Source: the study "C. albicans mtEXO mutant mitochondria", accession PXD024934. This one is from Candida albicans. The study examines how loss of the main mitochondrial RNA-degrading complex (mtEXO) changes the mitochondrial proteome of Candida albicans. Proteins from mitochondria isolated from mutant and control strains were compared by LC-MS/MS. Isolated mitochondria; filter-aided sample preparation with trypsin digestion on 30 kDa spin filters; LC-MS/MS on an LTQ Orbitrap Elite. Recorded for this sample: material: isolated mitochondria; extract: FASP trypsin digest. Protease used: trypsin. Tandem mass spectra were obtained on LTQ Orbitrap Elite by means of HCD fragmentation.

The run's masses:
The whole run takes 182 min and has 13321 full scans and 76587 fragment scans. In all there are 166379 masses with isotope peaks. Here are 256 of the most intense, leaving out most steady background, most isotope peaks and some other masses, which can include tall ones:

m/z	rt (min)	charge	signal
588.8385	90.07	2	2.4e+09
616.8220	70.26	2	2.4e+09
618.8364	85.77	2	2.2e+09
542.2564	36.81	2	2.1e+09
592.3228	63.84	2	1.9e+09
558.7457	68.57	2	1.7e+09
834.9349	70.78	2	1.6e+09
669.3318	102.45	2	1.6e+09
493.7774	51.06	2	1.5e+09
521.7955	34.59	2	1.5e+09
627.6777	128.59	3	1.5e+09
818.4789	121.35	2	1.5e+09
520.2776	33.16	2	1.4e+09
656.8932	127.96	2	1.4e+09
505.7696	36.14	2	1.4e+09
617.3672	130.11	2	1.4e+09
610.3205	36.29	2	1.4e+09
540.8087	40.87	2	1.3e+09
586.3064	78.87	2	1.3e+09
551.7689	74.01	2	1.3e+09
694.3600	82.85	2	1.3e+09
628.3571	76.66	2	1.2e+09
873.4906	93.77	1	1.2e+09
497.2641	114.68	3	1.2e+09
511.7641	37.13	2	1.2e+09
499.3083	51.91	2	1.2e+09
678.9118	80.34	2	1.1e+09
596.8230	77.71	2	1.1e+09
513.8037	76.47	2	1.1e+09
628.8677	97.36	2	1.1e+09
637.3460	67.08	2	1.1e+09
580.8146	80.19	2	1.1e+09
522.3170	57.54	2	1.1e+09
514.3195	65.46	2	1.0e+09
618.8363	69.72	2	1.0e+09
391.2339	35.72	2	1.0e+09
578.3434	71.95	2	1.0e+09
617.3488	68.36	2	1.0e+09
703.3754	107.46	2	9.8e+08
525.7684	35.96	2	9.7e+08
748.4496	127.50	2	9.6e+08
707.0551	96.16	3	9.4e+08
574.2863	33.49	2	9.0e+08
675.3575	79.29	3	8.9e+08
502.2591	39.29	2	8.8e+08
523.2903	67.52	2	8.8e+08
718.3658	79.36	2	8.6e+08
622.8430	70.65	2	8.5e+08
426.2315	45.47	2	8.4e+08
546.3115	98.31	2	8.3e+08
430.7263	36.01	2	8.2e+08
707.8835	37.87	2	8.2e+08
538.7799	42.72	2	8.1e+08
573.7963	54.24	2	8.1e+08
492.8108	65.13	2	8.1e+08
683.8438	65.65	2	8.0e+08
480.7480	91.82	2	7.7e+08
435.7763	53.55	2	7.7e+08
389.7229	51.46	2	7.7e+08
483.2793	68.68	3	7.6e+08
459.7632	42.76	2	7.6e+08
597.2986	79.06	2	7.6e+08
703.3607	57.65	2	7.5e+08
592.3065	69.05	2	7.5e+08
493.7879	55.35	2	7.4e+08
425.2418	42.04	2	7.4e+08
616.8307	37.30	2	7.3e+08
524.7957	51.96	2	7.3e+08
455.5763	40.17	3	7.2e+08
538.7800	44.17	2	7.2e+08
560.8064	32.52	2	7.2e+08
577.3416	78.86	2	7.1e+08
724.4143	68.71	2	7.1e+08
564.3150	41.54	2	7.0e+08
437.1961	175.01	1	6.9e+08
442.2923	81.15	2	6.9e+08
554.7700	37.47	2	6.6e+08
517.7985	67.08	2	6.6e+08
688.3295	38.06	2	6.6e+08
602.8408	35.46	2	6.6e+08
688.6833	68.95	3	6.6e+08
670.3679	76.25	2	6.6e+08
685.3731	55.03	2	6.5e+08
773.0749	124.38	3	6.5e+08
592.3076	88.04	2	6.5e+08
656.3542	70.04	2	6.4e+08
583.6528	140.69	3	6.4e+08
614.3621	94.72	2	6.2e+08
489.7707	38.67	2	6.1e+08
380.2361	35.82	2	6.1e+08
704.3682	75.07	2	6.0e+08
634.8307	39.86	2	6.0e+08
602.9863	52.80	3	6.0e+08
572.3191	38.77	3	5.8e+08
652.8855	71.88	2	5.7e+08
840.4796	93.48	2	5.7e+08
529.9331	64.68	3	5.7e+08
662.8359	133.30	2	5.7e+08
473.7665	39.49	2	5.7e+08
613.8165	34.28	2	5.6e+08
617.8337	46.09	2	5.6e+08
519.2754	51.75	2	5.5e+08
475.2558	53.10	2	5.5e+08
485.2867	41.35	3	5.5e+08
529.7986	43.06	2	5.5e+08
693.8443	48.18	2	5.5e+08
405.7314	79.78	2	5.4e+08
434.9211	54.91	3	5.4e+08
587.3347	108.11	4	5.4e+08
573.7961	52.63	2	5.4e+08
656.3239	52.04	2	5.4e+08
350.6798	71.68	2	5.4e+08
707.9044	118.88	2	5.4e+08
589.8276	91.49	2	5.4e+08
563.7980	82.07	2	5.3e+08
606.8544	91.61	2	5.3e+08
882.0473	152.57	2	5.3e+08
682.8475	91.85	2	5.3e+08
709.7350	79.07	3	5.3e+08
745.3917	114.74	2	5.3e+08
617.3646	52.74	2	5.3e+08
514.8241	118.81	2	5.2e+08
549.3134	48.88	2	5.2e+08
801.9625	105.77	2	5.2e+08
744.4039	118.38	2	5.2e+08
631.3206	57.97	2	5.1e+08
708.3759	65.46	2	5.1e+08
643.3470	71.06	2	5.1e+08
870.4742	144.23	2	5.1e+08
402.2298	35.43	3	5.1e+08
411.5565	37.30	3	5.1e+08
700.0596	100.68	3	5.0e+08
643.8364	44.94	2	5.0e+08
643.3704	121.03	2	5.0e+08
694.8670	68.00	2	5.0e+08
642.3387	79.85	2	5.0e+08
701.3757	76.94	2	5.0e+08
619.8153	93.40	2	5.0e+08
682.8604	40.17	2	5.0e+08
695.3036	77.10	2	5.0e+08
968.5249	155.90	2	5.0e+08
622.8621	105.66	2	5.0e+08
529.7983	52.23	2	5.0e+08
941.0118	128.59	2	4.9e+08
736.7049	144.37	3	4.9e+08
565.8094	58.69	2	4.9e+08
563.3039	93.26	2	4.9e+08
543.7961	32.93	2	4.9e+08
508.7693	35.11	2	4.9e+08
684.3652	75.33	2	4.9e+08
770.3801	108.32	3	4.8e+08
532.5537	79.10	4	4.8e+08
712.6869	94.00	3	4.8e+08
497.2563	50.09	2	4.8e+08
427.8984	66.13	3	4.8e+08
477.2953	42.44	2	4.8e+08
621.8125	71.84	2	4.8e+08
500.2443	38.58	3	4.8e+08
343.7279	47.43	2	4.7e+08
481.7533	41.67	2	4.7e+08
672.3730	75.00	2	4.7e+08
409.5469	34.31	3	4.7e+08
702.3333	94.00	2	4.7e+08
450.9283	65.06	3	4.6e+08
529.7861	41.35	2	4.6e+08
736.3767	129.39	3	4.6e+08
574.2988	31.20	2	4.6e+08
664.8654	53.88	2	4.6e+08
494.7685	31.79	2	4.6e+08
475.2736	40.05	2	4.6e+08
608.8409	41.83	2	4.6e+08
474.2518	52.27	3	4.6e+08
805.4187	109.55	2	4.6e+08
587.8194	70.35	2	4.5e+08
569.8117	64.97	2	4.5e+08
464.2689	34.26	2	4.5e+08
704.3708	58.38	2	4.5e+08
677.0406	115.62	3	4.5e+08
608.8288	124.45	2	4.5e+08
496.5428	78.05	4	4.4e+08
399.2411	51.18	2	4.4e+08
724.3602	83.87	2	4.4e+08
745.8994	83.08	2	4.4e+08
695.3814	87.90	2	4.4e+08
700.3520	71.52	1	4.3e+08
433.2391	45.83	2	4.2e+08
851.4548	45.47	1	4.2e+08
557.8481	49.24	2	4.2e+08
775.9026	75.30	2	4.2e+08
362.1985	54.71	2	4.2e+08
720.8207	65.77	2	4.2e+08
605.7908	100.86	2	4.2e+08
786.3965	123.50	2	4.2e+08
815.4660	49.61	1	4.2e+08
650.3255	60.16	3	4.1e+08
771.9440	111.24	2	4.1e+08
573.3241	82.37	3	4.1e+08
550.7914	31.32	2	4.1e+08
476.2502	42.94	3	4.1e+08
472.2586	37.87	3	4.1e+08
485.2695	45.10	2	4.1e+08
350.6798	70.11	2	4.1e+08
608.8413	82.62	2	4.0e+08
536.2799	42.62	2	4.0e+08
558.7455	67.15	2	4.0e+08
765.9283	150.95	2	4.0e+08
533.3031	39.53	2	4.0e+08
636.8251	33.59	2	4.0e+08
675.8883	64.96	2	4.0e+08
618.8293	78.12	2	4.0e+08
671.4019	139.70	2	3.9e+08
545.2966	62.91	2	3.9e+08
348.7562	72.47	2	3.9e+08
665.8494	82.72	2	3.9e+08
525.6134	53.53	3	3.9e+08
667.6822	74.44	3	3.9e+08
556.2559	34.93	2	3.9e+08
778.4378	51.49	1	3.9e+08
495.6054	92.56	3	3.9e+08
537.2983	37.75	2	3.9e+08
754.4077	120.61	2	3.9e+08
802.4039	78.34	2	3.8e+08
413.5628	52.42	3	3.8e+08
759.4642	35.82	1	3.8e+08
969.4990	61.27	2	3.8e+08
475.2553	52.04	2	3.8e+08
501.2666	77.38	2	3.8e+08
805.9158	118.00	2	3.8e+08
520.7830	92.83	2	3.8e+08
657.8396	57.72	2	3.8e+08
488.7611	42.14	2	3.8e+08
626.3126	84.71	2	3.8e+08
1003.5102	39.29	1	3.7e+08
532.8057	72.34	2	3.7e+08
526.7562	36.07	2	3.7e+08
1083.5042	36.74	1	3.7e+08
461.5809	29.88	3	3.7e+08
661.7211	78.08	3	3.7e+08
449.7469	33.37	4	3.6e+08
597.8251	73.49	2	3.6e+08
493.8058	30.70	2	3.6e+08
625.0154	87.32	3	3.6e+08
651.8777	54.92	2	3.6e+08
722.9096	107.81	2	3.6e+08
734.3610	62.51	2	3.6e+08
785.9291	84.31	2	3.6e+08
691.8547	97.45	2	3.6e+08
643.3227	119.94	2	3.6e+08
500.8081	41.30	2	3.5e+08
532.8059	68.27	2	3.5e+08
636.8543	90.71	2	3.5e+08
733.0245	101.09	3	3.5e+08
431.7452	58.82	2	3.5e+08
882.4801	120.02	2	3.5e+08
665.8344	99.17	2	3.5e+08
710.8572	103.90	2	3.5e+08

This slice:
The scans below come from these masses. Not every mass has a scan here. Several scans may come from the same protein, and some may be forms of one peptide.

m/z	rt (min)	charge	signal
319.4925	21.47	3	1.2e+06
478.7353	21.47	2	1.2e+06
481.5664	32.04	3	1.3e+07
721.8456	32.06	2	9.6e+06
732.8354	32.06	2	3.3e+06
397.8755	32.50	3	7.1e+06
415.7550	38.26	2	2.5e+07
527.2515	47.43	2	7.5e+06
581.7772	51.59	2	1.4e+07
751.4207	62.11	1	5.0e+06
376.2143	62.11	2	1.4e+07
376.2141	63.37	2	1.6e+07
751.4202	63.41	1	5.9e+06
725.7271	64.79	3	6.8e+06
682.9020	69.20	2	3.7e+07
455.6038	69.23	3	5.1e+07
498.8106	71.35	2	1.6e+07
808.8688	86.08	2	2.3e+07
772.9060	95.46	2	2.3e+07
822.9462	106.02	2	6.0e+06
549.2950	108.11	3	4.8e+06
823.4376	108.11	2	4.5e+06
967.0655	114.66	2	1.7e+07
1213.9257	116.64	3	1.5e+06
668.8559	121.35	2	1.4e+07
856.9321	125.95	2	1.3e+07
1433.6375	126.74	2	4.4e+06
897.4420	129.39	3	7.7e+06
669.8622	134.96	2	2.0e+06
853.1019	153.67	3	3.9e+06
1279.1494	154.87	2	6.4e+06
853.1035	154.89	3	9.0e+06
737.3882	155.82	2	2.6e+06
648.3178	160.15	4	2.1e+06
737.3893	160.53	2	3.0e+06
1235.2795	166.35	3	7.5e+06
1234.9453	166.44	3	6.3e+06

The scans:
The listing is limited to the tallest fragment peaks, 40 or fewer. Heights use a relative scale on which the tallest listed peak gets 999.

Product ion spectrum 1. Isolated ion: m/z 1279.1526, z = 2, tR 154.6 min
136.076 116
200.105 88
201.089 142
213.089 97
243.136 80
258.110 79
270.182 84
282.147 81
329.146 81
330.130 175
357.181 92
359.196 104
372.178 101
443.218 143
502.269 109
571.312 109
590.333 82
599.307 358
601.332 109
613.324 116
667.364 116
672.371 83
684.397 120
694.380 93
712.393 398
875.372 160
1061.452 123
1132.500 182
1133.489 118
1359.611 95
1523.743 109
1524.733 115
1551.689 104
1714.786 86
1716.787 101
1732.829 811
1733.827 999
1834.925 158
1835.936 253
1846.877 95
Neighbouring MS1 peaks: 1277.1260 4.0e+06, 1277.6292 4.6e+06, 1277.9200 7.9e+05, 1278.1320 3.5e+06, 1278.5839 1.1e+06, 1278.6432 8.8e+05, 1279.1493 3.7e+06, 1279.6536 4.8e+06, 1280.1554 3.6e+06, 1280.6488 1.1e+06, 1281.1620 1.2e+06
Fragment annotation:
359.196  y3+
875.372  y8+
1061.452  y9+
1132.500  y10+
1359.611  y12+
1732.829  y15+
270.182  b3+
599.307  b6+
712.393  b7+
694.380  b7-H2O+
571.312  a6+
684.397  a7+
330.130  internal AEE
357.181  internal GVAE
372.178  internal EEL
443.218  internal AEEL
502.269  internal PLYQ
136.076  imm Y
1733.827  y15+ isotope
Putative peptide: IGVAEELIPLYQVAWNEEGSPDK
Confidence: probable
Could also be: none close

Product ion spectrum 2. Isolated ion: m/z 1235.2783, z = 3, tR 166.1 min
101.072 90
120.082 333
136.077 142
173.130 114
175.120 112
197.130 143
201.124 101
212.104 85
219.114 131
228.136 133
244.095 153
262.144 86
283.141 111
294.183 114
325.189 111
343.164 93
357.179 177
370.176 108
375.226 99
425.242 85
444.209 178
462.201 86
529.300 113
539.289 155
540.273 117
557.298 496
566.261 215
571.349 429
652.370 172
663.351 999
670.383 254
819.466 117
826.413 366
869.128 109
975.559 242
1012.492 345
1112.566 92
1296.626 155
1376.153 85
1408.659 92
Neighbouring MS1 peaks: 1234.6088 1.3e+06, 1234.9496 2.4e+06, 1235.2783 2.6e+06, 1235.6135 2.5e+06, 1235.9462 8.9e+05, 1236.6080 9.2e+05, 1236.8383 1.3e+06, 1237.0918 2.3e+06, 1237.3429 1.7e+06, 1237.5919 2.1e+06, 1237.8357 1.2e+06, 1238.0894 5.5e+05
Fragment annotation:
294.183  y2+
663.351  y6+
826.413  y7+
1012.492  y8+
1296.626  y11+
201.124  b2+
444.209  b4+
557.298  b5+
670.383  b6+
539.289  b5-H2O+
540.273  b5-NH3+
652.370  b6-H2O+
173.130  a2+
529.300  a5+
212.104  internal NP
219.114  internal AF
228.136  internal NL
244.095  internal EN
283.141  internal PAN
343.164  internal VEN
357.179  internal ENL
370.176  internal PNSA
462.201  internal YPNS
566.261  internal PADPAN
101.072  imm Q
120.082  imm F
136.077  imm Y
Putative peptide: TVENLIPADPANPDSTESLIQEAGQVWYPNSAFK at M+2
Confidence: probable
Could also be: none close

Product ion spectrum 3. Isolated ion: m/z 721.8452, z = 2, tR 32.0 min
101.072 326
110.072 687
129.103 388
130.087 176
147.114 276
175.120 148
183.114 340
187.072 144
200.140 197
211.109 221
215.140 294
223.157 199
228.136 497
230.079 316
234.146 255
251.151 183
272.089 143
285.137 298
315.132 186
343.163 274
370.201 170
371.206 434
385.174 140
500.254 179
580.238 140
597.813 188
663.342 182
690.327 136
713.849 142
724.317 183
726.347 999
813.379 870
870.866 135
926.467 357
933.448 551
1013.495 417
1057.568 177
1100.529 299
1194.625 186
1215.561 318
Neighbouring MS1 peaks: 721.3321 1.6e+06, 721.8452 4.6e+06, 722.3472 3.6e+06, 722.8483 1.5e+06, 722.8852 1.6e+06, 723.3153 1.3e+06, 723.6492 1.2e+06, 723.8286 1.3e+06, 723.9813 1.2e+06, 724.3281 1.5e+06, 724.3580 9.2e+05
Fragment annotation:
147.114  y1+
234.146  y2+
371.206  y3+
500.254  y4+
726.347  y6+
813.379  y7+
926.467  y8+
1013.495  y9+
1100.529  y10+
1215.561  y11+
228.136  b2+
343.163  b3+
129.103  y1-H2O+
130.087  y1-NH3+
211.109  b2-NH3+
200.140  a2+
230.079  internal ND
580.238  internal PEEHS
110.072  imm H
Putative peptide: LNDSSLSPEEHSK
Confidence: secure
Could also be: none close

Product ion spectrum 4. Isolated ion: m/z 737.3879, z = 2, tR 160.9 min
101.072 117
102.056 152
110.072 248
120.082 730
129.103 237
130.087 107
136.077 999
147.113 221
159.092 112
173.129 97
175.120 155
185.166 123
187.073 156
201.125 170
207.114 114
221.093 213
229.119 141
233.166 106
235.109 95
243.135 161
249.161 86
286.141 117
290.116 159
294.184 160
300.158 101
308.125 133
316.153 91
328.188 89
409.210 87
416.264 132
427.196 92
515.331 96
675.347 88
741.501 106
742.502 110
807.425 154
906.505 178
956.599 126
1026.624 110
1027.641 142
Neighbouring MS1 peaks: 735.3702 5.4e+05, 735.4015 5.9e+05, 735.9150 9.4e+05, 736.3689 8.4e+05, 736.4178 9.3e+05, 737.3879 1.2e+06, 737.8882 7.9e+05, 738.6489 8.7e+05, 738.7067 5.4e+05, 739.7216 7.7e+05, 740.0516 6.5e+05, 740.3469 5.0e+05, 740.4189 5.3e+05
Fragment annotation:
147.113  y1+
294.184  y2+
409.210  y3+
807.425  y7+
906.505  y8+
221.093  b2+
308.125  b3+
129.103  y1-H2O+
130.087  y1-NH3+
290.116  b3-H2O+
187.073  internal DA
207.114  internal SF-CO
235.109  internal SF
286.141  internal VDA
300.158  internal DAL
328.188  internal IVD
120.082  imm F
136.077  imm Y
Putative peptide: YGSFIVDALVDFK
Confidence: secure
Could also be: none close
Likely interfering peptide: SDLEADVLLVAIGR (2+, m/z 735.91): y1+ 175.120, b3+ 316.153, y4+ 416.264, y5+ 515.331, y7+ 741.501

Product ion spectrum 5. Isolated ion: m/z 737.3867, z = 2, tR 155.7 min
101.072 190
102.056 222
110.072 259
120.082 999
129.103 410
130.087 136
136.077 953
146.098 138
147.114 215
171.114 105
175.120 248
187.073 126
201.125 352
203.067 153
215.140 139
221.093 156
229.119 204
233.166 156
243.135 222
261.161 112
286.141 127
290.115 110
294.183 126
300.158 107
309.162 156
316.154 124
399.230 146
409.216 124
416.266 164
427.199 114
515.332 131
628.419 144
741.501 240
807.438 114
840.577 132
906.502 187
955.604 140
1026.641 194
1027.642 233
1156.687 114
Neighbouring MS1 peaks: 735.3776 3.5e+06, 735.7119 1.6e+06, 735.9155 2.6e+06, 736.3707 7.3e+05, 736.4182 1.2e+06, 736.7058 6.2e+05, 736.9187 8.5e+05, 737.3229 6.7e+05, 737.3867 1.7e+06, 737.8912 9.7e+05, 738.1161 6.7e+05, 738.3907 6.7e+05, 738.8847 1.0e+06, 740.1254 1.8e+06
Same precursor as scan 4, but 5 min earlier. Recurring here: that scan's b2+, y1+, y2+, y3+, y7+ and y8+.
Fragment annotation:
147.114  y1+
294.183  y2+
409.216  y3+
807.438  y7+
906.502  y8+
221.093  b2+
129.103  y1-H2O+
130.087  y1-NH3+
290.115  b3-H2O+
286.141  internal VDA
300.158  internal DAL
399.230  internal IVDA
120.082  imm F
136.077  imm Y
Putative peptide: YGSFIVDALVDFK
Confidence: secure
Could also be: none close
Likely interfering peptide: SDLEADVLLVAIGR (2+, m/z 735.92): y1+ 175.120, b2+ 203.067, b3+ 316.154, y4+ 416.266, y5+ 515.332, y6+ 628.419, y7+ 741.501, y8+ 840.577, y9+ 955.604, y10+ 1026.641

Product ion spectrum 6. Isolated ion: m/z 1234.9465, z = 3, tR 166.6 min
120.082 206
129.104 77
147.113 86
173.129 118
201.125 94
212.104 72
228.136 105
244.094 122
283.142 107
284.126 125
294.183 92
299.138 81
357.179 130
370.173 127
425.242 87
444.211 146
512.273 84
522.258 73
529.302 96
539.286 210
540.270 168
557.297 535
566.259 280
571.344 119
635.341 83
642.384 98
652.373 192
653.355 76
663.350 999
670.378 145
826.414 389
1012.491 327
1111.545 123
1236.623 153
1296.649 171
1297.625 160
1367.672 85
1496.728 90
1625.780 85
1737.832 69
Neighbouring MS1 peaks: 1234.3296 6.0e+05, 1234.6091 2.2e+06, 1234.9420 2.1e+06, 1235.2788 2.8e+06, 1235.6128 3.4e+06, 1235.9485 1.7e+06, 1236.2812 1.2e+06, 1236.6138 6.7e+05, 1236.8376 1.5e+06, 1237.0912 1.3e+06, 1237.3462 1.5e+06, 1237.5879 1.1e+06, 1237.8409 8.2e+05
Fragment annotation:
147.113  y1+
294.183  y2+
663.350  y6+
826.414  y7+
1012.491  y8+
1111.545  y9+
1296.649  y11+
1367.672  y12+
1496.728  y13+
201.125  b2+
444.211  b4+
557.297  b5+
670.378  b6+
129.104  y1-H2O+
539.286  b5-H2O+
540.270  b5-NH3+
652.373  b6-H2O+
653.355  b6-NH3+
173.129  a2+
529.302  a5+
642.384  a6+
212.104  internal NP
228.136  internal NL
244.094  internal EN
283.142  internal PAN
284.126  internal PAD
299.138  internal PNS
357.179  internal ENL
370.173  internal PNSA
566.259  internal PADPAN
120.082  imm F
Putative peptide: TVENLIPADPANPDSTESLIQEAGQVWYPNSAFK at M+1
Confidence: uncertain
Could also be: TVENLIPADPAN[Deamidated]PDSTESLIQEAGQVWYPNSAFK - outside chance
The 1 Da shift has two readings: isotope or deamidation.

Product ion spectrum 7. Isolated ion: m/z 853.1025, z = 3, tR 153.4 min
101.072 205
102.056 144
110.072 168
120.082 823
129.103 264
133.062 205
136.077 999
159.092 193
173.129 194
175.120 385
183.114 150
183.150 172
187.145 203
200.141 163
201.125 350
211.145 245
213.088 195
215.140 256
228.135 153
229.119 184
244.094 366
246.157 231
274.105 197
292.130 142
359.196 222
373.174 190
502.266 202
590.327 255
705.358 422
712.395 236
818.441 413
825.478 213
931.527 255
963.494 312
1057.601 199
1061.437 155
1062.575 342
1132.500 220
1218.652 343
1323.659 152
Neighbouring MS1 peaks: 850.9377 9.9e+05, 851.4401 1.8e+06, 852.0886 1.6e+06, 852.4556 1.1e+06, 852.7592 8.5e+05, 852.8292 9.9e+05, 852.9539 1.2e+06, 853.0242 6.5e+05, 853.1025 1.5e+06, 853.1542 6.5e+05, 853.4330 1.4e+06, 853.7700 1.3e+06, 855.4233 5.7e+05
Same neutral mass as scan 1, in a different charge state. The peaks in common include that scan's b7+, y3+ and y10+.
Fragment annotation:
359.196  y3+
1132.500  y10+
712.395  b7+
825.478  b8+
129.103  y1-H2O+
228.135  internal GVA
274.105  internal EGS
101.072  imm Q
102.056  imm E
136.077  imm Y
159.092  imm W
Putative peptide: IGVAEELIPLYQVAWNEEGSPDK
Confidence: uncertain
Could also be: none close
Likely interfering peptide: EVAQEYPDVSLDFELLDNTSLR (3+, m/z 851.76): y1+ 175.120, b2+ 229.119, y5+ 590.327, y6+ 705.358, y7+ 818.441, y8+ 931.527

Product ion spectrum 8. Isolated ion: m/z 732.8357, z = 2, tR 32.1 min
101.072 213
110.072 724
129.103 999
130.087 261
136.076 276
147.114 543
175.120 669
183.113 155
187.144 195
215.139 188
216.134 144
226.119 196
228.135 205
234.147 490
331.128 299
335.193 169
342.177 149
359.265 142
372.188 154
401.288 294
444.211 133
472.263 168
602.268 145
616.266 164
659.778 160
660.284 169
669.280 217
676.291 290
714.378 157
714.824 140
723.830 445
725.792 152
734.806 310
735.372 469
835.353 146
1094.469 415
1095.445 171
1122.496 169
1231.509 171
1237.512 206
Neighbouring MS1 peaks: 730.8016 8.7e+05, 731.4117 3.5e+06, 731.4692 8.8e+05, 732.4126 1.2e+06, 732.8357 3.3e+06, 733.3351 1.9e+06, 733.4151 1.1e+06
Relative to scan 3, the neutral mass is about 21.98 Da heavier. Shared peaks include scan 3's b2+, y1+ and y2+. Moved by the same mass: scan 3's y7+ to 835.353, y10+ to 1122.496.
Fragment annotation:
147.114  y1+
234.147  y2+
835.353  y7+
1122.496  y10+
1237.512  y11+
676.291  y12++
228.135  b2+
1094.469  b10+
1231.509  b11+
616.266  b11++
659.778  b12++
129.103  y1-H2O+
130.087  y1-NH3+
216.134  y2-H2O+
723.830  precursor-H2O++
110.072  imm H
660.284  b12++ isotope
Putative peptide: LNDSSLSPEEHSK with a sodium ion in place of a proton (+21.982 Da) (unlocalised)
Confidence: probable
Could also be: none close

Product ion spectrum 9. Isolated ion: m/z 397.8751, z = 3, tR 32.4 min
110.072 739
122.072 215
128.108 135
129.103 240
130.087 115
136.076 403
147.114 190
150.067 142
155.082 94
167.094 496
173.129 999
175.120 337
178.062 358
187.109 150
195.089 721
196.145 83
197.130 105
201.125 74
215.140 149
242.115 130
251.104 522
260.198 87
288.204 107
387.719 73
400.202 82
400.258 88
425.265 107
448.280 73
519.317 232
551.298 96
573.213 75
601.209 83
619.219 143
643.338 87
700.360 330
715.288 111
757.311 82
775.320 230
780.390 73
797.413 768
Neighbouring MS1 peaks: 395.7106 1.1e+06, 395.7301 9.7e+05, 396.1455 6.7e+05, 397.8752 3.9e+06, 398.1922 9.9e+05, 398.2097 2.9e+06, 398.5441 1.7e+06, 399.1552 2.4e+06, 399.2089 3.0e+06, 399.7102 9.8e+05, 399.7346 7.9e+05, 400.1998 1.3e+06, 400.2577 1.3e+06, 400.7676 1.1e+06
Fragment annotation:
175.120  y1+
288.204  y2+
425.265  y3+
643.338  y5+
700.360  y6+
797.413  y7+
201.125  b2+
780.390  y7-NH3+
173.129  a2+
242.115  internal PGS
110.072  imm H
Putative peptide: SIGHPGSMHLR
Confidence: secure
Could also be: none close

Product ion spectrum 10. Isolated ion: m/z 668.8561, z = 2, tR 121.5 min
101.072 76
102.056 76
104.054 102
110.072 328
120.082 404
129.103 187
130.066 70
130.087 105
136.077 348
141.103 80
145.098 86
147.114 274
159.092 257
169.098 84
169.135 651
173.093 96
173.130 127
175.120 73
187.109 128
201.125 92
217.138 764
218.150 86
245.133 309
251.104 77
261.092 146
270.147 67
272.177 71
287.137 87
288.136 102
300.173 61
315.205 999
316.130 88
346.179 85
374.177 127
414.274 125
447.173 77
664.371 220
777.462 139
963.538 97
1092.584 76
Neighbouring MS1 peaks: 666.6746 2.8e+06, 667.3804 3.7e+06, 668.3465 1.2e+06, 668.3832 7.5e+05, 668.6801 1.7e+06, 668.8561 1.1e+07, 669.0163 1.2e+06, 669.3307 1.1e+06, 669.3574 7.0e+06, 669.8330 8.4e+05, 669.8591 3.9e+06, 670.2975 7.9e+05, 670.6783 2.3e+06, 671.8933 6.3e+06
Fragment annotation:
147.114  y1+
218.150  y2+
315.205  y3+
414.274  y4+
664.371  y6+
777.462  y7+
963.538  y8+
1092.584  y9+
245.133  b2+
374.177  b3+
129.103  y1-H2O+
130.087  y1-NH3+
201.125  y2-NH3+
217.138  a2+
346.179  a3+
141.103  internal PA-CO
169.098  internal PA
251.104  internal SY
261.092  internal ME
272.177  internal WL-CO
288.136  internal EW-CO
300.173  internal WL
316.130  internal EW
447.173  internal MEW
102.056  imm E
104.054  imm M
136.077  imm Y
159.092  imm W
Putative peptide: IMEWLSYVPAK
Confidence: secure
Could also be: none close

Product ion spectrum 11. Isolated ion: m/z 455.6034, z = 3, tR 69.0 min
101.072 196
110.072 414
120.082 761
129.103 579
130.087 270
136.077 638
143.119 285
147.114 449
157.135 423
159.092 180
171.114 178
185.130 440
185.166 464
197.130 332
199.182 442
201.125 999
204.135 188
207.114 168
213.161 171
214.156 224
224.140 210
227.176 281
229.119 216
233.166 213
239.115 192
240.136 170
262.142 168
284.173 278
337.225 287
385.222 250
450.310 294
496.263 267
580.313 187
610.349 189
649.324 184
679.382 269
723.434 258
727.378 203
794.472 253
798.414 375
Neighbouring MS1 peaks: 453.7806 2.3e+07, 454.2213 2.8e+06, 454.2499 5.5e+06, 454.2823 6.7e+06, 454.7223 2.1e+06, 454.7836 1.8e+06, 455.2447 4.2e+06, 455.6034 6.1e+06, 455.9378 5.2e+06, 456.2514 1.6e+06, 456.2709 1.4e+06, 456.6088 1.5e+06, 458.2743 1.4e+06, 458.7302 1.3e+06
Fragment annotation:
147.114  y1+
284.173  y2+
385.222  y3+
727.378  y6+
798.414  y7+
129.103  y1-H2O+
130.087  y1-NH3+
224.140  b2-H2O+
337.225  b3-H2O+
450.310  b4-H2O+
101.072  a1+
214.156  a2+
110.072  imm H
Putative peptide: QLIIVANDITHK
Confidence: probable
Could also be: none close

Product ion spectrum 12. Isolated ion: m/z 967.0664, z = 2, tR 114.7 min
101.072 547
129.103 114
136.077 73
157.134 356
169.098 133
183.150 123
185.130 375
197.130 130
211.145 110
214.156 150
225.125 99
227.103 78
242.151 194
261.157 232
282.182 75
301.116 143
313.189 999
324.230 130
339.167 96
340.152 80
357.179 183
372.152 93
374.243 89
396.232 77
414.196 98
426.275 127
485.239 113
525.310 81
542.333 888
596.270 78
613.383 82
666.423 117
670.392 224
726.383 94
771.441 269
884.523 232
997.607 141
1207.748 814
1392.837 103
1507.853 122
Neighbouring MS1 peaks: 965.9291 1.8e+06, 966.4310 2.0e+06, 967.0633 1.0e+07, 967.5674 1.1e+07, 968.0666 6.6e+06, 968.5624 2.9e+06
Fragment annotation:
261.157  y2+
374.243  y3+
542.333  y5+
670.392  y7+
771.441  y8+
884.523  y9+
997.607  y10+
1207.748  y12+
1392.837  y14+
1507.853  y15+
185.130  b2+
313.189  b3+
426.275  b4+
726.383  b7+
129.103  y1-H2O+
525.310  y5-NH3+
157.134  a2+
169.098  internal AP
183.150  internal PI-CO
211.145  internal PI
214.156  internal IQ-CO
242.151  internal IQ
282.182  internal PAI
301.116  internal DGQ
324.230  internal PII
357.179  internal QID
101.072  imm Q
Putative peptide: AIQIDGQPIILTGAPAINK
Confidence: secure
Could also be: none close

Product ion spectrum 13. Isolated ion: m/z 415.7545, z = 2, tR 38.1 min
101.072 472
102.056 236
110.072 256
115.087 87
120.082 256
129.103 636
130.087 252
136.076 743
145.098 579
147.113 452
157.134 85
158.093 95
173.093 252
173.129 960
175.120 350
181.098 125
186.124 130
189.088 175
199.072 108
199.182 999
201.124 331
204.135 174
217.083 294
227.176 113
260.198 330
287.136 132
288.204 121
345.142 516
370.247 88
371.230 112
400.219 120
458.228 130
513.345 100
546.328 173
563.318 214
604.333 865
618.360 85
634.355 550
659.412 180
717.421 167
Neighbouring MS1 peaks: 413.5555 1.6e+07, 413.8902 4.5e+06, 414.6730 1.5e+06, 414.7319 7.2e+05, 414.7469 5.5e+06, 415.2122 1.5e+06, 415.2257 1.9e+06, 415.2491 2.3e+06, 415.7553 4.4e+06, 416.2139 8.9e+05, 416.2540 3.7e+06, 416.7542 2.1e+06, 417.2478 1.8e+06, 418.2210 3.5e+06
Fragment annotation:
147.113  y1+
260.198  y2+
604.333  y5+
717.421  y6+
227.176  b2+
129.103  y1-H2O+
130.087  y1-NH3+
370.247  y3-H2O+
371.230  y3-NH3+
199.182  a2+
345.142  internal SEQ
458.228  internal ISEQ
101.072  imm Q
102.056  imm E
Putative peptide: LISEQIK
Confidence: uncertain
Could also be: LISEQLK - outside chance
Leucine and isoleucine cannot be told apart here.

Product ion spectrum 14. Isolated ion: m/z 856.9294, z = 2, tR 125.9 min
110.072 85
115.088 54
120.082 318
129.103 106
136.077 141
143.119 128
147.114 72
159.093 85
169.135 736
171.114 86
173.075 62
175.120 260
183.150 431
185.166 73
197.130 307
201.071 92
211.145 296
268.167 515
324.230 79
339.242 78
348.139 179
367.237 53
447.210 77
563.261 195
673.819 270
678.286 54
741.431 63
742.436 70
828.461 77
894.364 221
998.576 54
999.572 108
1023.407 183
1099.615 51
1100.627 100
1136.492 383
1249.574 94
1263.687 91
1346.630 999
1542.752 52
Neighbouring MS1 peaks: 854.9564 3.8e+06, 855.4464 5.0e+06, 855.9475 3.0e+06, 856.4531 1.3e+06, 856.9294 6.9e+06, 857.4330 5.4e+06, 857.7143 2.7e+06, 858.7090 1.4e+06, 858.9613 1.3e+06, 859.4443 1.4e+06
Fragment annotation:
175.120  y1+
563.261  y4+
678.286  y5+
894.364  y7+
1023.407  y8+
1136.492  y9+
1249.574  y10+
1346.630  y11+
673.819  y11++
1542.752  y13+
171.114  b2+
268.167  b3+
367.237  b4+
143.119  a2+
339.242  a4+
169.135  internal PV-CO
183.150  internal LP-CO
197.130  internal PV
211.145  internal LP
324.230  internal PIL
159.093  imm W
Putative peptide: GLPVPILESEDSWDR
Confidence: secure
Could also be: none close

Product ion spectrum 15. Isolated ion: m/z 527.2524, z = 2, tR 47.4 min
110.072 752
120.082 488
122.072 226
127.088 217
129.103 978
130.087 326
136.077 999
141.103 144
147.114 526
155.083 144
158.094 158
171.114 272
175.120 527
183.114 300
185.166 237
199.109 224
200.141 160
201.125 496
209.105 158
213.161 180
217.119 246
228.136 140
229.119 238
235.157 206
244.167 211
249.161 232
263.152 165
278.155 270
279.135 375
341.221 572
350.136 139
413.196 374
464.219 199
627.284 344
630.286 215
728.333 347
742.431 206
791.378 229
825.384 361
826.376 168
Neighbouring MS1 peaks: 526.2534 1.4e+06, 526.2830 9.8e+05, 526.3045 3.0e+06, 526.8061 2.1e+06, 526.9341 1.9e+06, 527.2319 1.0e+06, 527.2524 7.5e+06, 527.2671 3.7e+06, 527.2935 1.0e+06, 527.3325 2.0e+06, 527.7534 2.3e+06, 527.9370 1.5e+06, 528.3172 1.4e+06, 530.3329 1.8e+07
Fragment annotation:
147.114  y1+
278.155  y2+
464.219  y4+
627.284  y5+
728.333  y6+
825.384  y7+
413.196  y7++
229.119  b2+
129.103  y1-H2O+
130.087  y1-NH3+
201.125  a2+
350.136  internal YGE
136.077  imm Y
Putative peptide: LDPTYGEMK
Confidence: secure
Could also be: none close

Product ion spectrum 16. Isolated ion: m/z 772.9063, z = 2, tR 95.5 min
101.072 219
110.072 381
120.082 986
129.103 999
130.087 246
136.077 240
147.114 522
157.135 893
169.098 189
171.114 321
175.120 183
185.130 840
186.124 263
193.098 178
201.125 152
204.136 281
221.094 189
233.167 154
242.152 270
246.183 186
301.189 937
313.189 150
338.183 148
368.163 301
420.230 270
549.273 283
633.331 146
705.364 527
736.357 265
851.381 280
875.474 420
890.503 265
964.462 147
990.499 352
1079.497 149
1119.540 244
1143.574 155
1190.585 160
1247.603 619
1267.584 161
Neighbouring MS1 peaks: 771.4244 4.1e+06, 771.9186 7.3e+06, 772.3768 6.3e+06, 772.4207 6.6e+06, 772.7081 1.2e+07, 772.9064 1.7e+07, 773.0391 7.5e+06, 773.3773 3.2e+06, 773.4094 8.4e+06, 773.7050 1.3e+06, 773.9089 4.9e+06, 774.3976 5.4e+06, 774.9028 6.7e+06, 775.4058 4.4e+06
Fragment annotation:
147.114  y1+
420.230  y3+
549.273  y4+
705.364  y6+
875.474  y8+
990.499  y9+
1119.540  y10+
1190.585  y11+
1247.603  y12+
185.130  b2+
129.103  y1-H2O+
130.087  y1-NH3+
157.135  a2+
171.114  internal IG
242.152  internal IGA
Putative peptide: AIIGAEDGLGVEC[Carbamidomethyl]LK
Confidence: secure
Could also be: none close
Likely interfering peptide: KEFIDLSSQSTDIDFNHYR (3+, m/z 772.37): y1+ 175.120, y2+ 338.183, b5+ 633.331, y5+ 736.357, y6+ 851.381, y8+ 1079.497, y10+ 1267.584

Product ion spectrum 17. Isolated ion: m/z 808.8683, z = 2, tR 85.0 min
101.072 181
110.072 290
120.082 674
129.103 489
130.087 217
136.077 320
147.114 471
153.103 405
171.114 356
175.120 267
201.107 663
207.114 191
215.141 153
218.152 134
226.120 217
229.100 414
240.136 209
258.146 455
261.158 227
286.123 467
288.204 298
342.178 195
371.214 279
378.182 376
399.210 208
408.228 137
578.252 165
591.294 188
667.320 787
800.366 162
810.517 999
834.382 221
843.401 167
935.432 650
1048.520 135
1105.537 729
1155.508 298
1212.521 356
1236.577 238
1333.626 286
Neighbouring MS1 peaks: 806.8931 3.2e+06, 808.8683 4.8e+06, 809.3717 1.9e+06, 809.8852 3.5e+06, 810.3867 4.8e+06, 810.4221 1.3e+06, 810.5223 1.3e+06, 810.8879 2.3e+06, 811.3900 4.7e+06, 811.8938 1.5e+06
Fragment annotation:
147.114  y1+
261.158  y2+
408.228  y3+
800.366  y6+
1155.508  y9+
578.252  y9++
1212.521  y10+
171.114  b2+
258.146  b3+
129.103  y1-H2O+
130.087  y1-NH3+
153.103  b2-H2O+
240.136  b3-H2O+
120.082  imm F
136.077  imm Y
Putative peptide: IGSFGPEEDNYFNK
Confidence: secure
Could also be: none close

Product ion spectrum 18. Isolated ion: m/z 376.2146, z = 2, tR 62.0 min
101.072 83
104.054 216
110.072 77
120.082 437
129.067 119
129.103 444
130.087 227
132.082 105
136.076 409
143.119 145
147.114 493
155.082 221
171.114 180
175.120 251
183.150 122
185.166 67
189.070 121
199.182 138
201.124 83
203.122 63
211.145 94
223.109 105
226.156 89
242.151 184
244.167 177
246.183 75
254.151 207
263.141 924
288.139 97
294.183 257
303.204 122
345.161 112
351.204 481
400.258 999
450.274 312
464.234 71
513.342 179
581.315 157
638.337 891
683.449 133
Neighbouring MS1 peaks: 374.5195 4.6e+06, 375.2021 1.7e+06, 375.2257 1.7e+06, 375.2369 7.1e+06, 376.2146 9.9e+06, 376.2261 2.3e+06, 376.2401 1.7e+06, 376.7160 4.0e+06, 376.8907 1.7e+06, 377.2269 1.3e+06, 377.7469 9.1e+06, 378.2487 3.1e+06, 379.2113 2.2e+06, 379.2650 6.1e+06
Fragment annotation:
147.114  y1+
294.183  y2+
351.204  y3+
450.274  y4+
581.315  y5+
638.337  y6+
171.114  b2+
129.103  y1-H2O+
130.087  y1-NH3+
143.119  a2+
288.139  internal GMV
345.161  internal GMVG
104.054  imm M
120.082  imm F
Putative peptide: IGMVGFK
Confidence: secure
Could also be: none close

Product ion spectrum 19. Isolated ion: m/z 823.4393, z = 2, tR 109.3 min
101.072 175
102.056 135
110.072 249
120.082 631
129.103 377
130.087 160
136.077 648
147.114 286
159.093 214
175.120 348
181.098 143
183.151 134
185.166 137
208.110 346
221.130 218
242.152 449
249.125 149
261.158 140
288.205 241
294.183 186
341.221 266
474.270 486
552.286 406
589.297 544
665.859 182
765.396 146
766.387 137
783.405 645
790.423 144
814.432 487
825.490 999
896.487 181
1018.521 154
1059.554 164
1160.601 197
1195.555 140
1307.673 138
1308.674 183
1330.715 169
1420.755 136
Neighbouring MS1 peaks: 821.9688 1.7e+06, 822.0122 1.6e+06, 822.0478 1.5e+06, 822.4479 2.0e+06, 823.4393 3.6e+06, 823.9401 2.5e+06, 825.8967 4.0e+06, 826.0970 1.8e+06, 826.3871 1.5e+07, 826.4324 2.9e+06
Fragment annotation:
175.120  y1+
288.205  y2+
474.270  y4+
589.297  y5+
783.405  y7+
896.487  y8+
1059.554  y9+
1160.601  y10+
1307.673  y11+
1420.755  y12+
765.396  y7-H2O+
208.110  b2-H2O+
101.072  a1+
814.432  precursor-H2O++
221.130  internal FT-CO
249.125  internal FT
102.056  imm E
120.082  imm F
136.077  imm Y
1308.674  y11+ isotope
Putative peptide: QPIFTYIPPN[Deamidated]GELR
Confidence: secure
Could also be: none close

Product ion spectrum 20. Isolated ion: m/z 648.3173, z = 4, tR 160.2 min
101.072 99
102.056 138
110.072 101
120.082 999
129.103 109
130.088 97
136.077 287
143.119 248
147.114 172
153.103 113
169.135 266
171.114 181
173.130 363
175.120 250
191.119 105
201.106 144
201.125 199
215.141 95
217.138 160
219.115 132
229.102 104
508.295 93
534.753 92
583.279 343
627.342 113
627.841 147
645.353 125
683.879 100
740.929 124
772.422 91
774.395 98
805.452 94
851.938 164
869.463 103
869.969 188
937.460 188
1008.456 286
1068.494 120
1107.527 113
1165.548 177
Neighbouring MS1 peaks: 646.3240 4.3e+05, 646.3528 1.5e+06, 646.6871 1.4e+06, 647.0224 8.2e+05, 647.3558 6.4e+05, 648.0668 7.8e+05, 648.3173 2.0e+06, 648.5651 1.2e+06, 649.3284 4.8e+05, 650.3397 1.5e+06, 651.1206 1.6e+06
Fragment annotation:
147.114  y1+
1068.494  y18++
129.103  y1-H2O+
130.088  y1-NH3+
101.072  imm Q
Putative peptide: LINNRKNNNNSTDTMNSQQQQK
Confidence: uncertain
Could also be: none close

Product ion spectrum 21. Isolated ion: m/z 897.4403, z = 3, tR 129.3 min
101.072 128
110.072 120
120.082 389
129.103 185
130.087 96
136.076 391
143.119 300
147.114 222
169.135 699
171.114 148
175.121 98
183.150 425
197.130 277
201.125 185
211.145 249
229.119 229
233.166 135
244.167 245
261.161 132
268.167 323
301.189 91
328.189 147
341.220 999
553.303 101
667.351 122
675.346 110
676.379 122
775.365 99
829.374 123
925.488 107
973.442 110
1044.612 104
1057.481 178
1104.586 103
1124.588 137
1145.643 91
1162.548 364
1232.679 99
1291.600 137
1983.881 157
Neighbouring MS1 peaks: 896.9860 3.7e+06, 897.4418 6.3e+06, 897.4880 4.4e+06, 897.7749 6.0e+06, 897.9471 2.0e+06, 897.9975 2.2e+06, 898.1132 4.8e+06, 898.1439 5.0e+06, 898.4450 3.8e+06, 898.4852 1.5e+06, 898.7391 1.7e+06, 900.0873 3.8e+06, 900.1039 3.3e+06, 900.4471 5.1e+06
Relative to scan 14, the neutral mass is about 977.45 Da heavier. Shared peaks include that scan's b2+ and b3+. Moved by the same mass, divided by the ion's charge: that scan's y11++ to 1162.548 (y19++ here).
Fragment annotation:
147.114  y1+
244.167  y2+
341.220  y3+
667.351  y5+
1057.481  y17++
1162.548  y19++
171.114  b2+
268.167  b3+
129.103  y1-H2O+
130.087  y1-NH3+
143.119  a2+
136.076  imm Y
Putative peptide: GLPVPILESEDSWDRDVDYYPPK
Confidence: probable
Could also be: none close

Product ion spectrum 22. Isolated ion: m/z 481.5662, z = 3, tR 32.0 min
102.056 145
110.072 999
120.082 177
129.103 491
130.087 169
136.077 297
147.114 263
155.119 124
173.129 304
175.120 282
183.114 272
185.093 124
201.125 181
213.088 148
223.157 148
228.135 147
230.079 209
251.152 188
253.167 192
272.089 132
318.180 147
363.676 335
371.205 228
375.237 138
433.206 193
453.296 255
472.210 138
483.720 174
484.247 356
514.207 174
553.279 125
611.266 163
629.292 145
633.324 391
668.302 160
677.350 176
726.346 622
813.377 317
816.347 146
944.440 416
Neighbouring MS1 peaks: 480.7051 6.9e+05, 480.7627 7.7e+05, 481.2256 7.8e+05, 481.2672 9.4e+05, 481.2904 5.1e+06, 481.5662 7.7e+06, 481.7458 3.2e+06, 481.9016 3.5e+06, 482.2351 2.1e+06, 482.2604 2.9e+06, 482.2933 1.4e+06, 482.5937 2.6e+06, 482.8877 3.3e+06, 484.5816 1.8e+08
The same neutral mass as scan 3, at another charge and at about the same time. The peaks in common include scan 3's b2+, y1+, y3+, y6+ and y7+.
Fragment annotation:
147.114  y1+
371.205  y3+
629.292  y5+
726.346  y6+
363.676  y6++
813.377  y7+
228.135  b2+
129.103  y1-H2O+
130.087  y1-NH3+
102.056  imm E
110.072  imm H
Putative peptide: LNDSSLSPEEHSK
Confidence: secure
Could also be: none close

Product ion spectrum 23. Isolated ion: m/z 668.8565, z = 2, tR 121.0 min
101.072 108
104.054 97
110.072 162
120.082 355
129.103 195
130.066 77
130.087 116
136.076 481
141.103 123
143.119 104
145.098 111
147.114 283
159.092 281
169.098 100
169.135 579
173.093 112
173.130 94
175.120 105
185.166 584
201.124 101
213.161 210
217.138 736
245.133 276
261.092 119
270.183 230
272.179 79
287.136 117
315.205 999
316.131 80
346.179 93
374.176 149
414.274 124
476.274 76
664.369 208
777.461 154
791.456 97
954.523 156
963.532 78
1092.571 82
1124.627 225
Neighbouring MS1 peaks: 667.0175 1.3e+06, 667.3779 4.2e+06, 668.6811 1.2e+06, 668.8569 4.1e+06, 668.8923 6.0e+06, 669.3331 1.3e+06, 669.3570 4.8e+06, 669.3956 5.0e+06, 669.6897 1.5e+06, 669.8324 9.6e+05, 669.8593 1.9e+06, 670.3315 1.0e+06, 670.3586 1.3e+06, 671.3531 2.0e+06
Same precursor as scan 10. The peaks in common include that scan's b3+, y1+, y3+, y4+, y6+, y7+, y8+ and y9+.
Fragment annotation:
147.114  y1+
315.205  y3+
414.274  y4+
664.369  y6+
777.461  y7+
963.532  y8+
1092.571  y9+
245.133  b2+
374.176  b3+
129.103  y1-H2O+
130.087  y1-NH3+
201.124  y2-NH3+
217.138  a2+
346.179  a3+
141.103  internal PA-CO
169.098  internal PA
261.092  internal ME
316.131  internal EW
104.054  imm M
136.076  imm Y
159.092  imm W
Putative peptide: IMEWLSYVPAK
Confidence: secure
Could also be: none close
Likely interfering peptide: VIGLYTTLSELK (2+, m/z 668.89): b2+ 213.161, b3+ 270.183, y4+ 476.274, y7+ 791.456, y8+ 954.523, y10+ 1124.627

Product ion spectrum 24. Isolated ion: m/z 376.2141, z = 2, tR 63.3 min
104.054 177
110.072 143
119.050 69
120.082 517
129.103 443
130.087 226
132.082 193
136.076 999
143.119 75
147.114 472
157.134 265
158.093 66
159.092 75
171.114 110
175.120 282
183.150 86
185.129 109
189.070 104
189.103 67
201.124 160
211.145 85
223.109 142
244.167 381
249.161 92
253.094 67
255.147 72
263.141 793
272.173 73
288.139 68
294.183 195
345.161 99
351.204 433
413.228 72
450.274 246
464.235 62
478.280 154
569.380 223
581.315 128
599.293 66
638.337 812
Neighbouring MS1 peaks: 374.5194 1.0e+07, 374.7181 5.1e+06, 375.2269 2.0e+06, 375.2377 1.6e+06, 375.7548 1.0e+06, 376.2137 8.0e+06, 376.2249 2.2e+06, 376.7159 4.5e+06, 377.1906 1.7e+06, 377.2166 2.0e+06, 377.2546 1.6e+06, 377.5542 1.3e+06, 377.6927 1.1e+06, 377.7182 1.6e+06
Same precursor as scan 18. Shared peaks include that scan's b2+, y1+, y2+, y3+, y4+, y5+ and y6+.
Fragment annotation:
147.114  y1+
294.183  y2+
351.204  y3+
450.274  y4+
581.315  y5+
638.337  y6+
171.114  b2+
129.103  y1-H2O+
130.087  y1-NH3+
143.119  a2+
288.139  internal GMV
345.161  internal GMVG
104.054  imm M
120.082  imm F
Putative peptide: IGMVGFK
Confidence: secure
Could also be: none close

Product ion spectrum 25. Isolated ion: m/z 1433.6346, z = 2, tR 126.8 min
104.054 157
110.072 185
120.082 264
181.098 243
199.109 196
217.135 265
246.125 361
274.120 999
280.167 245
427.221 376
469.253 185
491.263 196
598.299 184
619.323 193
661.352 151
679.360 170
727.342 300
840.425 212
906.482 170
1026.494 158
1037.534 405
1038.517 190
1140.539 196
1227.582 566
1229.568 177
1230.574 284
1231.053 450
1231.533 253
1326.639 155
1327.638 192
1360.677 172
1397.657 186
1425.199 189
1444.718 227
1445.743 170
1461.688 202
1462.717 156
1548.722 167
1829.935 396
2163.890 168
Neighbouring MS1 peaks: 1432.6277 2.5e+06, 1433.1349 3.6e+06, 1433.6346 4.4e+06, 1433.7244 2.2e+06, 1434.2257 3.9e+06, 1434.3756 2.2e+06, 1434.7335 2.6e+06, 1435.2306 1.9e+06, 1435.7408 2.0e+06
Fragment annotation:
469.253  y4+
598.299  y5+
727.342  y6+
840.425  y7+
1026.494  y8+
1140.539  y9+
1227.582  y10+
1326.639  y11+
1230.574  y21++
274.120  b2+
246.125  a2+
181.098  internal PT-H2O
199.109  internal PT
427.221  internal PTVE
104.054  imm M
110.072  imm H
1327.638  y11+ isotope
Putative peptide: SWMPTVEYDDDQAVSNWIEENHAK at M+2
Confidence: uncertain
Could also be: SWMPTVEYDDDQ[Deamidated]AVSNWIEENHAK at M+1 - outside chance
The 1 Da shift has two readings: isotope or deamidation.

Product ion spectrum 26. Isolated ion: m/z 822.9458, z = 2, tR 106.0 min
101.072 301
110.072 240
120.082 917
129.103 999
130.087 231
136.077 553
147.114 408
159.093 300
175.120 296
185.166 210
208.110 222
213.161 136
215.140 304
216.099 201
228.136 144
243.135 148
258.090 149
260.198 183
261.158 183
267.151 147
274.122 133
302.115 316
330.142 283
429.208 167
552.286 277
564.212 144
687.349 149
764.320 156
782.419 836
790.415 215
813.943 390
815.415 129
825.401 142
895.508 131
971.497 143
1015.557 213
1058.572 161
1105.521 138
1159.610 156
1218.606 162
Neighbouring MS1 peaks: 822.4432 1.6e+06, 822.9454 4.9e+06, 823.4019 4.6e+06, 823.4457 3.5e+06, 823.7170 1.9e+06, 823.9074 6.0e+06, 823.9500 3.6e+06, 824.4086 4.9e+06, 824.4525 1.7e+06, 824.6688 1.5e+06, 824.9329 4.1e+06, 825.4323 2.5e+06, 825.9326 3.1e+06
Relative to scan 19, the neutral mass is about 0.99 Da lighter. Recurring here: scan 19's y1+. Shifted by that mass: scan 19's y7+ to 782.419, y8+ to 895.508, y9+ to 1058.572, y10+ to 1159.610.
Fragment annotation:
175.120  y1+
782.419  y7+
895.508  y8+
1058.572  y9+
1159.610  y10+
208.110  b2-H2O+
101.072  a1+
813.943  precursor-H2O++
120.082  imm F
136.077  imm Y
Putative peptide: QPIFTYIPPNGELR
Confidence: probable
Could also be: none close

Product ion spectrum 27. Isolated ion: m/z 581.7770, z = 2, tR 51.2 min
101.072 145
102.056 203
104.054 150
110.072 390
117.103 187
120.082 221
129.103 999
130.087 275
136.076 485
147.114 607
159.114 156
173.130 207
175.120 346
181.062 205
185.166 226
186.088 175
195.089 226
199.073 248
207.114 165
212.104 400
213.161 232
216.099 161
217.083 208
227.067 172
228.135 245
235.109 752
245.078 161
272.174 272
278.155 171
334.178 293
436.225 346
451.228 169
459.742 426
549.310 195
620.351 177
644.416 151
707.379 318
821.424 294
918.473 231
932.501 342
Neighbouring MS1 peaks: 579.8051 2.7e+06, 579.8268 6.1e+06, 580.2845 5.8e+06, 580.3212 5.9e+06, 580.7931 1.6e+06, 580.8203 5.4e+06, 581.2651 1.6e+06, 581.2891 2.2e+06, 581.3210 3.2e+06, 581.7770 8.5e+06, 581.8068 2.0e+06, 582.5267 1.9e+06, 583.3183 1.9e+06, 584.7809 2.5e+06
Fragment annotation:
147.114  y1+
278.155  y2+
436.225  y4+
549.310  y5+
620.351  y6+
707.379  y7+
821.424  y8+
918.473  y9+
459.742  y9++
245.078  b2+
129.103  y1-H2O+
130.087  y1-NH3+
451.228  y9-NH3++
227.067  b2-H2O+
102.056  a1+
217.083  a2+
104.054  imm M
Putative peptide: EDPNSAISAMK
Confidence: secure
Could also be: none close

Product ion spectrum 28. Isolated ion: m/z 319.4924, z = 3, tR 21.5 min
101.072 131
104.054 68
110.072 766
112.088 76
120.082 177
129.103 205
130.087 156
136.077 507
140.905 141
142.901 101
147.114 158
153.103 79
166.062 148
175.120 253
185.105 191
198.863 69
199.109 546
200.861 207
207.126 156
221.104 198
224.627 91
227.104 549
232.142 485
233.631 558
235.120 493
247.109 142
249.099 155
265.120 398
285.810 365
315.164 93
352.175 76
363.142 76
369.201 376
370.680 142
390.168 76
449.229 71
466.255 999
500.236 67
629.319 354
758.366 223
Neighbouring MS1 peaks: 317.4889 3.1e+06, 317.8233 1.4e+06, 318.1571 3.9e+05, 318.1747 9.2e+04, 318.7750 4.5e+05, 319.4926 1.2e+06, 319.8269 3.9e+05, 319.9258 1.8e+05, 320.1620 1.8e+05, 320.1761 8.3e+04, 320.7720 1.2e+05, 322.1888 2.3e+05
Fragment annotation:
175.120  y1+
232.142  y2+
369.201  y3+
185.105  y3++
466.255  y4+
233.631  y4++
629.319  y5+
315.164  y5++
758.366  y6+
285.810  y7+++
199.109  b2+
352.175  y3-NH3+
449.229  y4-NH3+
370.680  y6-H2O++
207.126  internal PH-CO
227.104  internal PE
235.120  internal PH
390.168  internal PEY
110.072  imm H
112.088  imm R-NH3
136.077  imm Y
Putative peptide: TPEYPHGR
Confidence: secure
Could also be: none close

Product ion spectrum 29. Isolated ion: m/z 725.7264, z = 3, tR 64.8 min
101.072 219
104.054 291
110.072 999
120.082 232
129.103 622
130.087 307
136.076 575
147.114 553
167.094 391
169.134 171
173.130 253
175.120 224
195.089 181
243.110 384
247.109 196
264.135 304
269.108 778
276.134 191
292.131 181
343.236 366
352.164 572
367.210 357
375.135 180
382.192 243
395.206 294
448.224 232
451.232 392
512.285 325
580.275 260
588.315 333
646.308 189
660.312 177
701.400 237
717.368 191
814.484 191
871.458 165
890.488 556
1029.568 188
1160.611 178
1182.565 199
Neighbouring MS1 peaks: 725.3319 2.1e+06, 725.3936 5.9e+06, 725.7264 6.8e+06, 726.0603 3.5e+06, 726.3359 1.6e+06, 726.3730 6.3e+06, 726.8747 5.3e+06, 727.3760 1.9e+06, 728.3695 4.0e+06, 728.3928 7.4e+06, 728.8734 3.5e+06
Fragment annotation:
147.114  y1+
343.236  y3+
890.488  y16++
395.206  b4+
129.103  y1-H2O+
130.087  y1-NH3+
173.130  a2+
367.210  a4+
382.192  internal MHL
104.054  imm M
110.072  imm H
136.076  imm Y
Putative peptide: SIGHPGSMHLRPISTPYPVK at M+1
Confidence: uncertain
Could also be: none close

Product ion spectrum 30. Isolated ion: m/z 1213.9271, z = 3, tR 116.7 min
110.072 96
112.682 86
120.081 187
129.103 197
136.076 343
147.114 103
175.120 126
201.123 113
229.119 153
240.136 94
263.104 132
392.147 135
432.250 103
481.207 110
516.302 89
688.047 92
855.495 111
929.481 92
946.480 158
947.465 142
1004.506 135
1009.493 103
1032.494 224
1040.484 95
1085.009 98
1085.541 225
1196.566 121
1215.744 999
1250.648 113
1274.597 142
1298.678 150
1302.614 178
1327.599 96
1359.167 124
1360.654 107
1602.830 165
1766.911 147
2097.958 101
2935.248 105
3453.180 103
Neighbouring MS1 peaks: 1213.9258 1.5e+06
Fragment annotation:
147.114  y1+
432.250  y4+
1302.614  y25++
1359.167  y26++
229.119  b2+
129.103  y1-H2O+
1360.654  b13-NH3+
201.123  a2+
110.072  imm H
136.076  imm Y
Putative peptide: EVYSSNLQLGGTQIMYNNGVSHLTANDDLAGVEK at M+2
Confidence: uncertain
Could also be: none close

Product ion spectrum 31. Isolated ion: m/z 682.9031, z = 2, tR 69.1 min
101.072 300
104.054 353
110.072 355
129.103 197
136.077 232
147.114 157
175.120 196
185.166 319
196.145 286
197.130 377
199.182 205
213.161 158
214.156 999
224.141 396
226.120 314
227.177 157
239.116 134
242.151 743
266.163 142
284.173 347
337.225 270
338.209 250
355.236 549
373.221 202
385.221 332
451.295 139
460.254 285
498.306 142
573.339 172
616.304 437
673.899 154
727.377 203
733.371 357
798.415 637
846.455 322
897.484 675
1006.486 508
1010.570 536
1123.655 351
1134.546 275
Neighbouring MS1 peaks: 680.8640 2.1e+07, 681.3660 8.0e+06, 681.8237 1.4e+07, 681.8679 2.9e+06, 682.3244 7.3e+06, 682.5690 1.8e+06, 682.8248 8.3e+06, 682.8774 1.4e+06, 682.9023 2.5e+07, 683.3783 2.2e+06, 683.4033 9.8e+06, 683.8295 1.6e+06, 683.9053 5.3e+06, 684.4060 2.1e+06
Same neutral mass as scan 11, at another charge and at about the same time. Recurring here: that scan's y1+, y2+, y3+, y6+ and y7+.
Fragment annotation:
147.114  y1+
284.173  y2+
385.221  y3+
498.306  y4+
727.377  y6+
798.415  y7+
897.484  y8+
1010.570  y9+
1123.655  y10+
242.151  b2+
355.236  b3+
129.103  y1-H2O+
266.163  y2-H2O+
224.141  b2-H2O+
337.225  b3-H2O+
338.209  b3-NH3+
451.295  b4-NH3+
101.072  a1+
214.156  a2+
673.899  precursor-H2O++
185.166  internal IV-CO
199.182  internal LI-CO
213.161  internal IV
227.177  internal LI
239.116  internal TH
110.072  imm H
Putative peptide: QLIIVANDITHK
Confidence: secure
Could also be: none close
Likely interfering peptide: MPQC[Carbamidomethyl]LC[Carbamidomethyl]LSPTR (2+, m/z 681.82): y1+ 175.120, y3+ 373.221, y4+ 460.254, y5+ 573.339, y6+ 733.371, y7+ 846.455, y8+ 1006.486, y9+ 1134.546

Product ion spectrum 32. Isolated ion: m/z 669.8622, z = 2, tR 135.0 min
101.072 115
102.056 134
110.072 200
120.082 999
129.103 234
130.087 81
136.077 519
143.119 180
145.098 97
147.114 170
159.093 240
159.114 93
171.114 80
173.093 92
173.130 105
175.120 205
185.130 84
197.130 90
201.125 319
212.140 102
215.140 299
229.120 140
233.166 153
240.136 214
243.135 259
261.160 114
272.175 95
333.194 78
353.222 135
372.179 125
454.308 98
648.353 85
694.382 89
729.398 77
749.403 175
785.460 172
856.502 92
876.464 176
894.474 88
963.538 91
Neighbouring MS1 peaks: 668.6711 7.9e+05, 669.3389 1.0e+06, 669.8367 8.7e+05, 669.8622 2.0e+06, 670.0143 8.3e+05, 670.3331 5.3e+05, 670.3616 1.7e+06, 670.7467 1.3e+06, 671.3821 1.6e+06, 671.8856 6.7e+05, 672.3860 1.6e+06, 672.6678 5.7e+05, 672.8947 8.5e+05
Fragment annotation:
175.120  y1+
648.353  y5+
749.403  y6+
963.538  y8+
229.120  b2+
201.125  a2+
120.082  imm F
Putative peptide: DIFTITLVTC[Carbamidomethyl]R
Confidence: probable
Could also be: none close

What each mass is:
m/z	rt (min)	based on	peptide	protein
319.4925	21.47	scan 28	TPEYPHGR	ACC1
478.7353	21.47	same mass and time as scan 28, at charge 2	TPEYPHGR	ACC1
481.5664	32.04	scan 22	LNDSSLSPEEHSK	ACC1
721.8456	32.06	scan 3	LNDSSLSPEEHSK	ACC1
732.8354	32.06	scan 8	LNDSSLSPEEHSK + a sodium ion in place of a proton (+21.982 Da) (site open)	ACC1
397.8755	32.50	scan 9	SIGHPGSMHLR	ACC1
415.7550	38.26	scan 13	LISEQIK (only a guess)	ACC1, if the peptide is right
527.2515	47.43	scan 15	LDPTYGEMK	ACC1
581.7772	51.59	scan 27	EDPNSAISAMK	ACC1
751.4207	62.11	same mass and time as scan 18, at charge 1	IGMVGFK	ACC1
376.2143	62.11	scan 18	IGMVGFK	ACC1
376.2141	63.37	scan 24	IGMVGFK	ACC1
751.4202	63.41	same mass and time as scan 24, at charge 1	IGMVGFK	ACC1
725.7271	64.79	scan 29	SIGHPGSMHLRPISTPYPVK at M+1 (uncertain)	ACC1, if the peptide is right
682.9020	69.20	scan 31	QLIIVANDITHK	ACC1
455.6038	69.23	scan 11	QLIIVANDITHK	ACC1
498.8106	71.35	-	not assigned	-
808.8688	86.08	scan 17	IGSFGPEEDNYFNK	ACC1
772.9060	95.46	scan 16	AIIGAEDGLGVEC[Carbamidomethyl]LK	ACC1
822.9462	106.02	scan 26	QPIFTYIPPNGELR	ACC1
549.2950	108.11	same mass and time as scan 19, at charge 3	QPIFTYIPPN[Deamidated]GELR	ACC1
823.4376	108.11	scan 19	QPIFTYIPPN[Deamidated]GELR	ACC1
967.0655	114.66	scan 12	AIQIDGQPIILTGAPAINK	ACC1
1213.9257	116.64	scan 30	EVYSSNLQLGGTQIMYNNGVSHLTANDDLAGVEK at M+2 (uncertain)	ACC1, if the peptide is right
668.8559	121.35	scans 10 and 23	IMEWLSYVPAK	ACC1
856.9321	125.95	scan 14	GLPVPILESEDSWDR	ACC1
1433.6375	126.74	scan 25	SWMPTVEYDDDQAVSNWIEENHAK at M+2 (uncertain)	ACC1
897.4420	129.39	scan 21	GLPVPILESEDSWDRDVDYYPPK	ACC1
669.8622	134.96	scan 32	DIFTITLVTC[Carbamidomethyl]R	ACC1
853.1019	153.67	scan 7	IGVAEELIPLYQVAWNEEGSPDK (uncertain)	ACC1, if the peptide is right
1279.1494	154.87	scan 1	IGVAEELIPLYQVAWNEEGSPDK	ACC1
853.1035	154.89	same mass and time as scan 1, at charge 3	IGVAEELIPLYQVAWNEEGSPDK	ACC1
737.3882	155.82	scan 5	YGSFIVDALVDFK	ACC1
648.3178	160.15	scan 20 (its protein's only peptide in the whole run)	LINNRKNNNNSTDTMNSQQQQK (uncertain)	Uncharacterized protein (A0A1D8PDK1), if the peptide is right (rests on one peptide)
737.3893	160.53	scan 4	YGSFIVDALVDFK	ACC1
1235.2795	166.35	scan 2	TVENLIPADPANPDSTESLIQEAGQVWYPNSAFK at M+2	ACC1
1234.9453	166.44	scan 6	TVENLIPADPANPDSTESLIQEAGQVWYPNSAFK at M+1 (uncertain)	ACC1

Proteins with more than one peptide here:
- Scans 1, 2, 3, 4, 5, 6, 8, 9, 10, 11, 12, 14, 15, 16, 17, 18, 19, 21, 22, 23, 24, 25, 26, 27, 28, 31 and 32: 19 peptides of Acetyl-CoA carboxylase (ACC1, A0A1D8PRR7). These scans cover residues 1512-1522, 1601-1607, 1612-1645, 1668-1690, 1731-1745, 1760-1770, 1785-1803, 1842-1852, 1854-1876, 1937-1970, 2009-2035, 2086-2094, 2097-2109, 2196-2219 and 2242-2252 of its 2271 residues. Scans 7, 13, 29 and 30 may belong here too.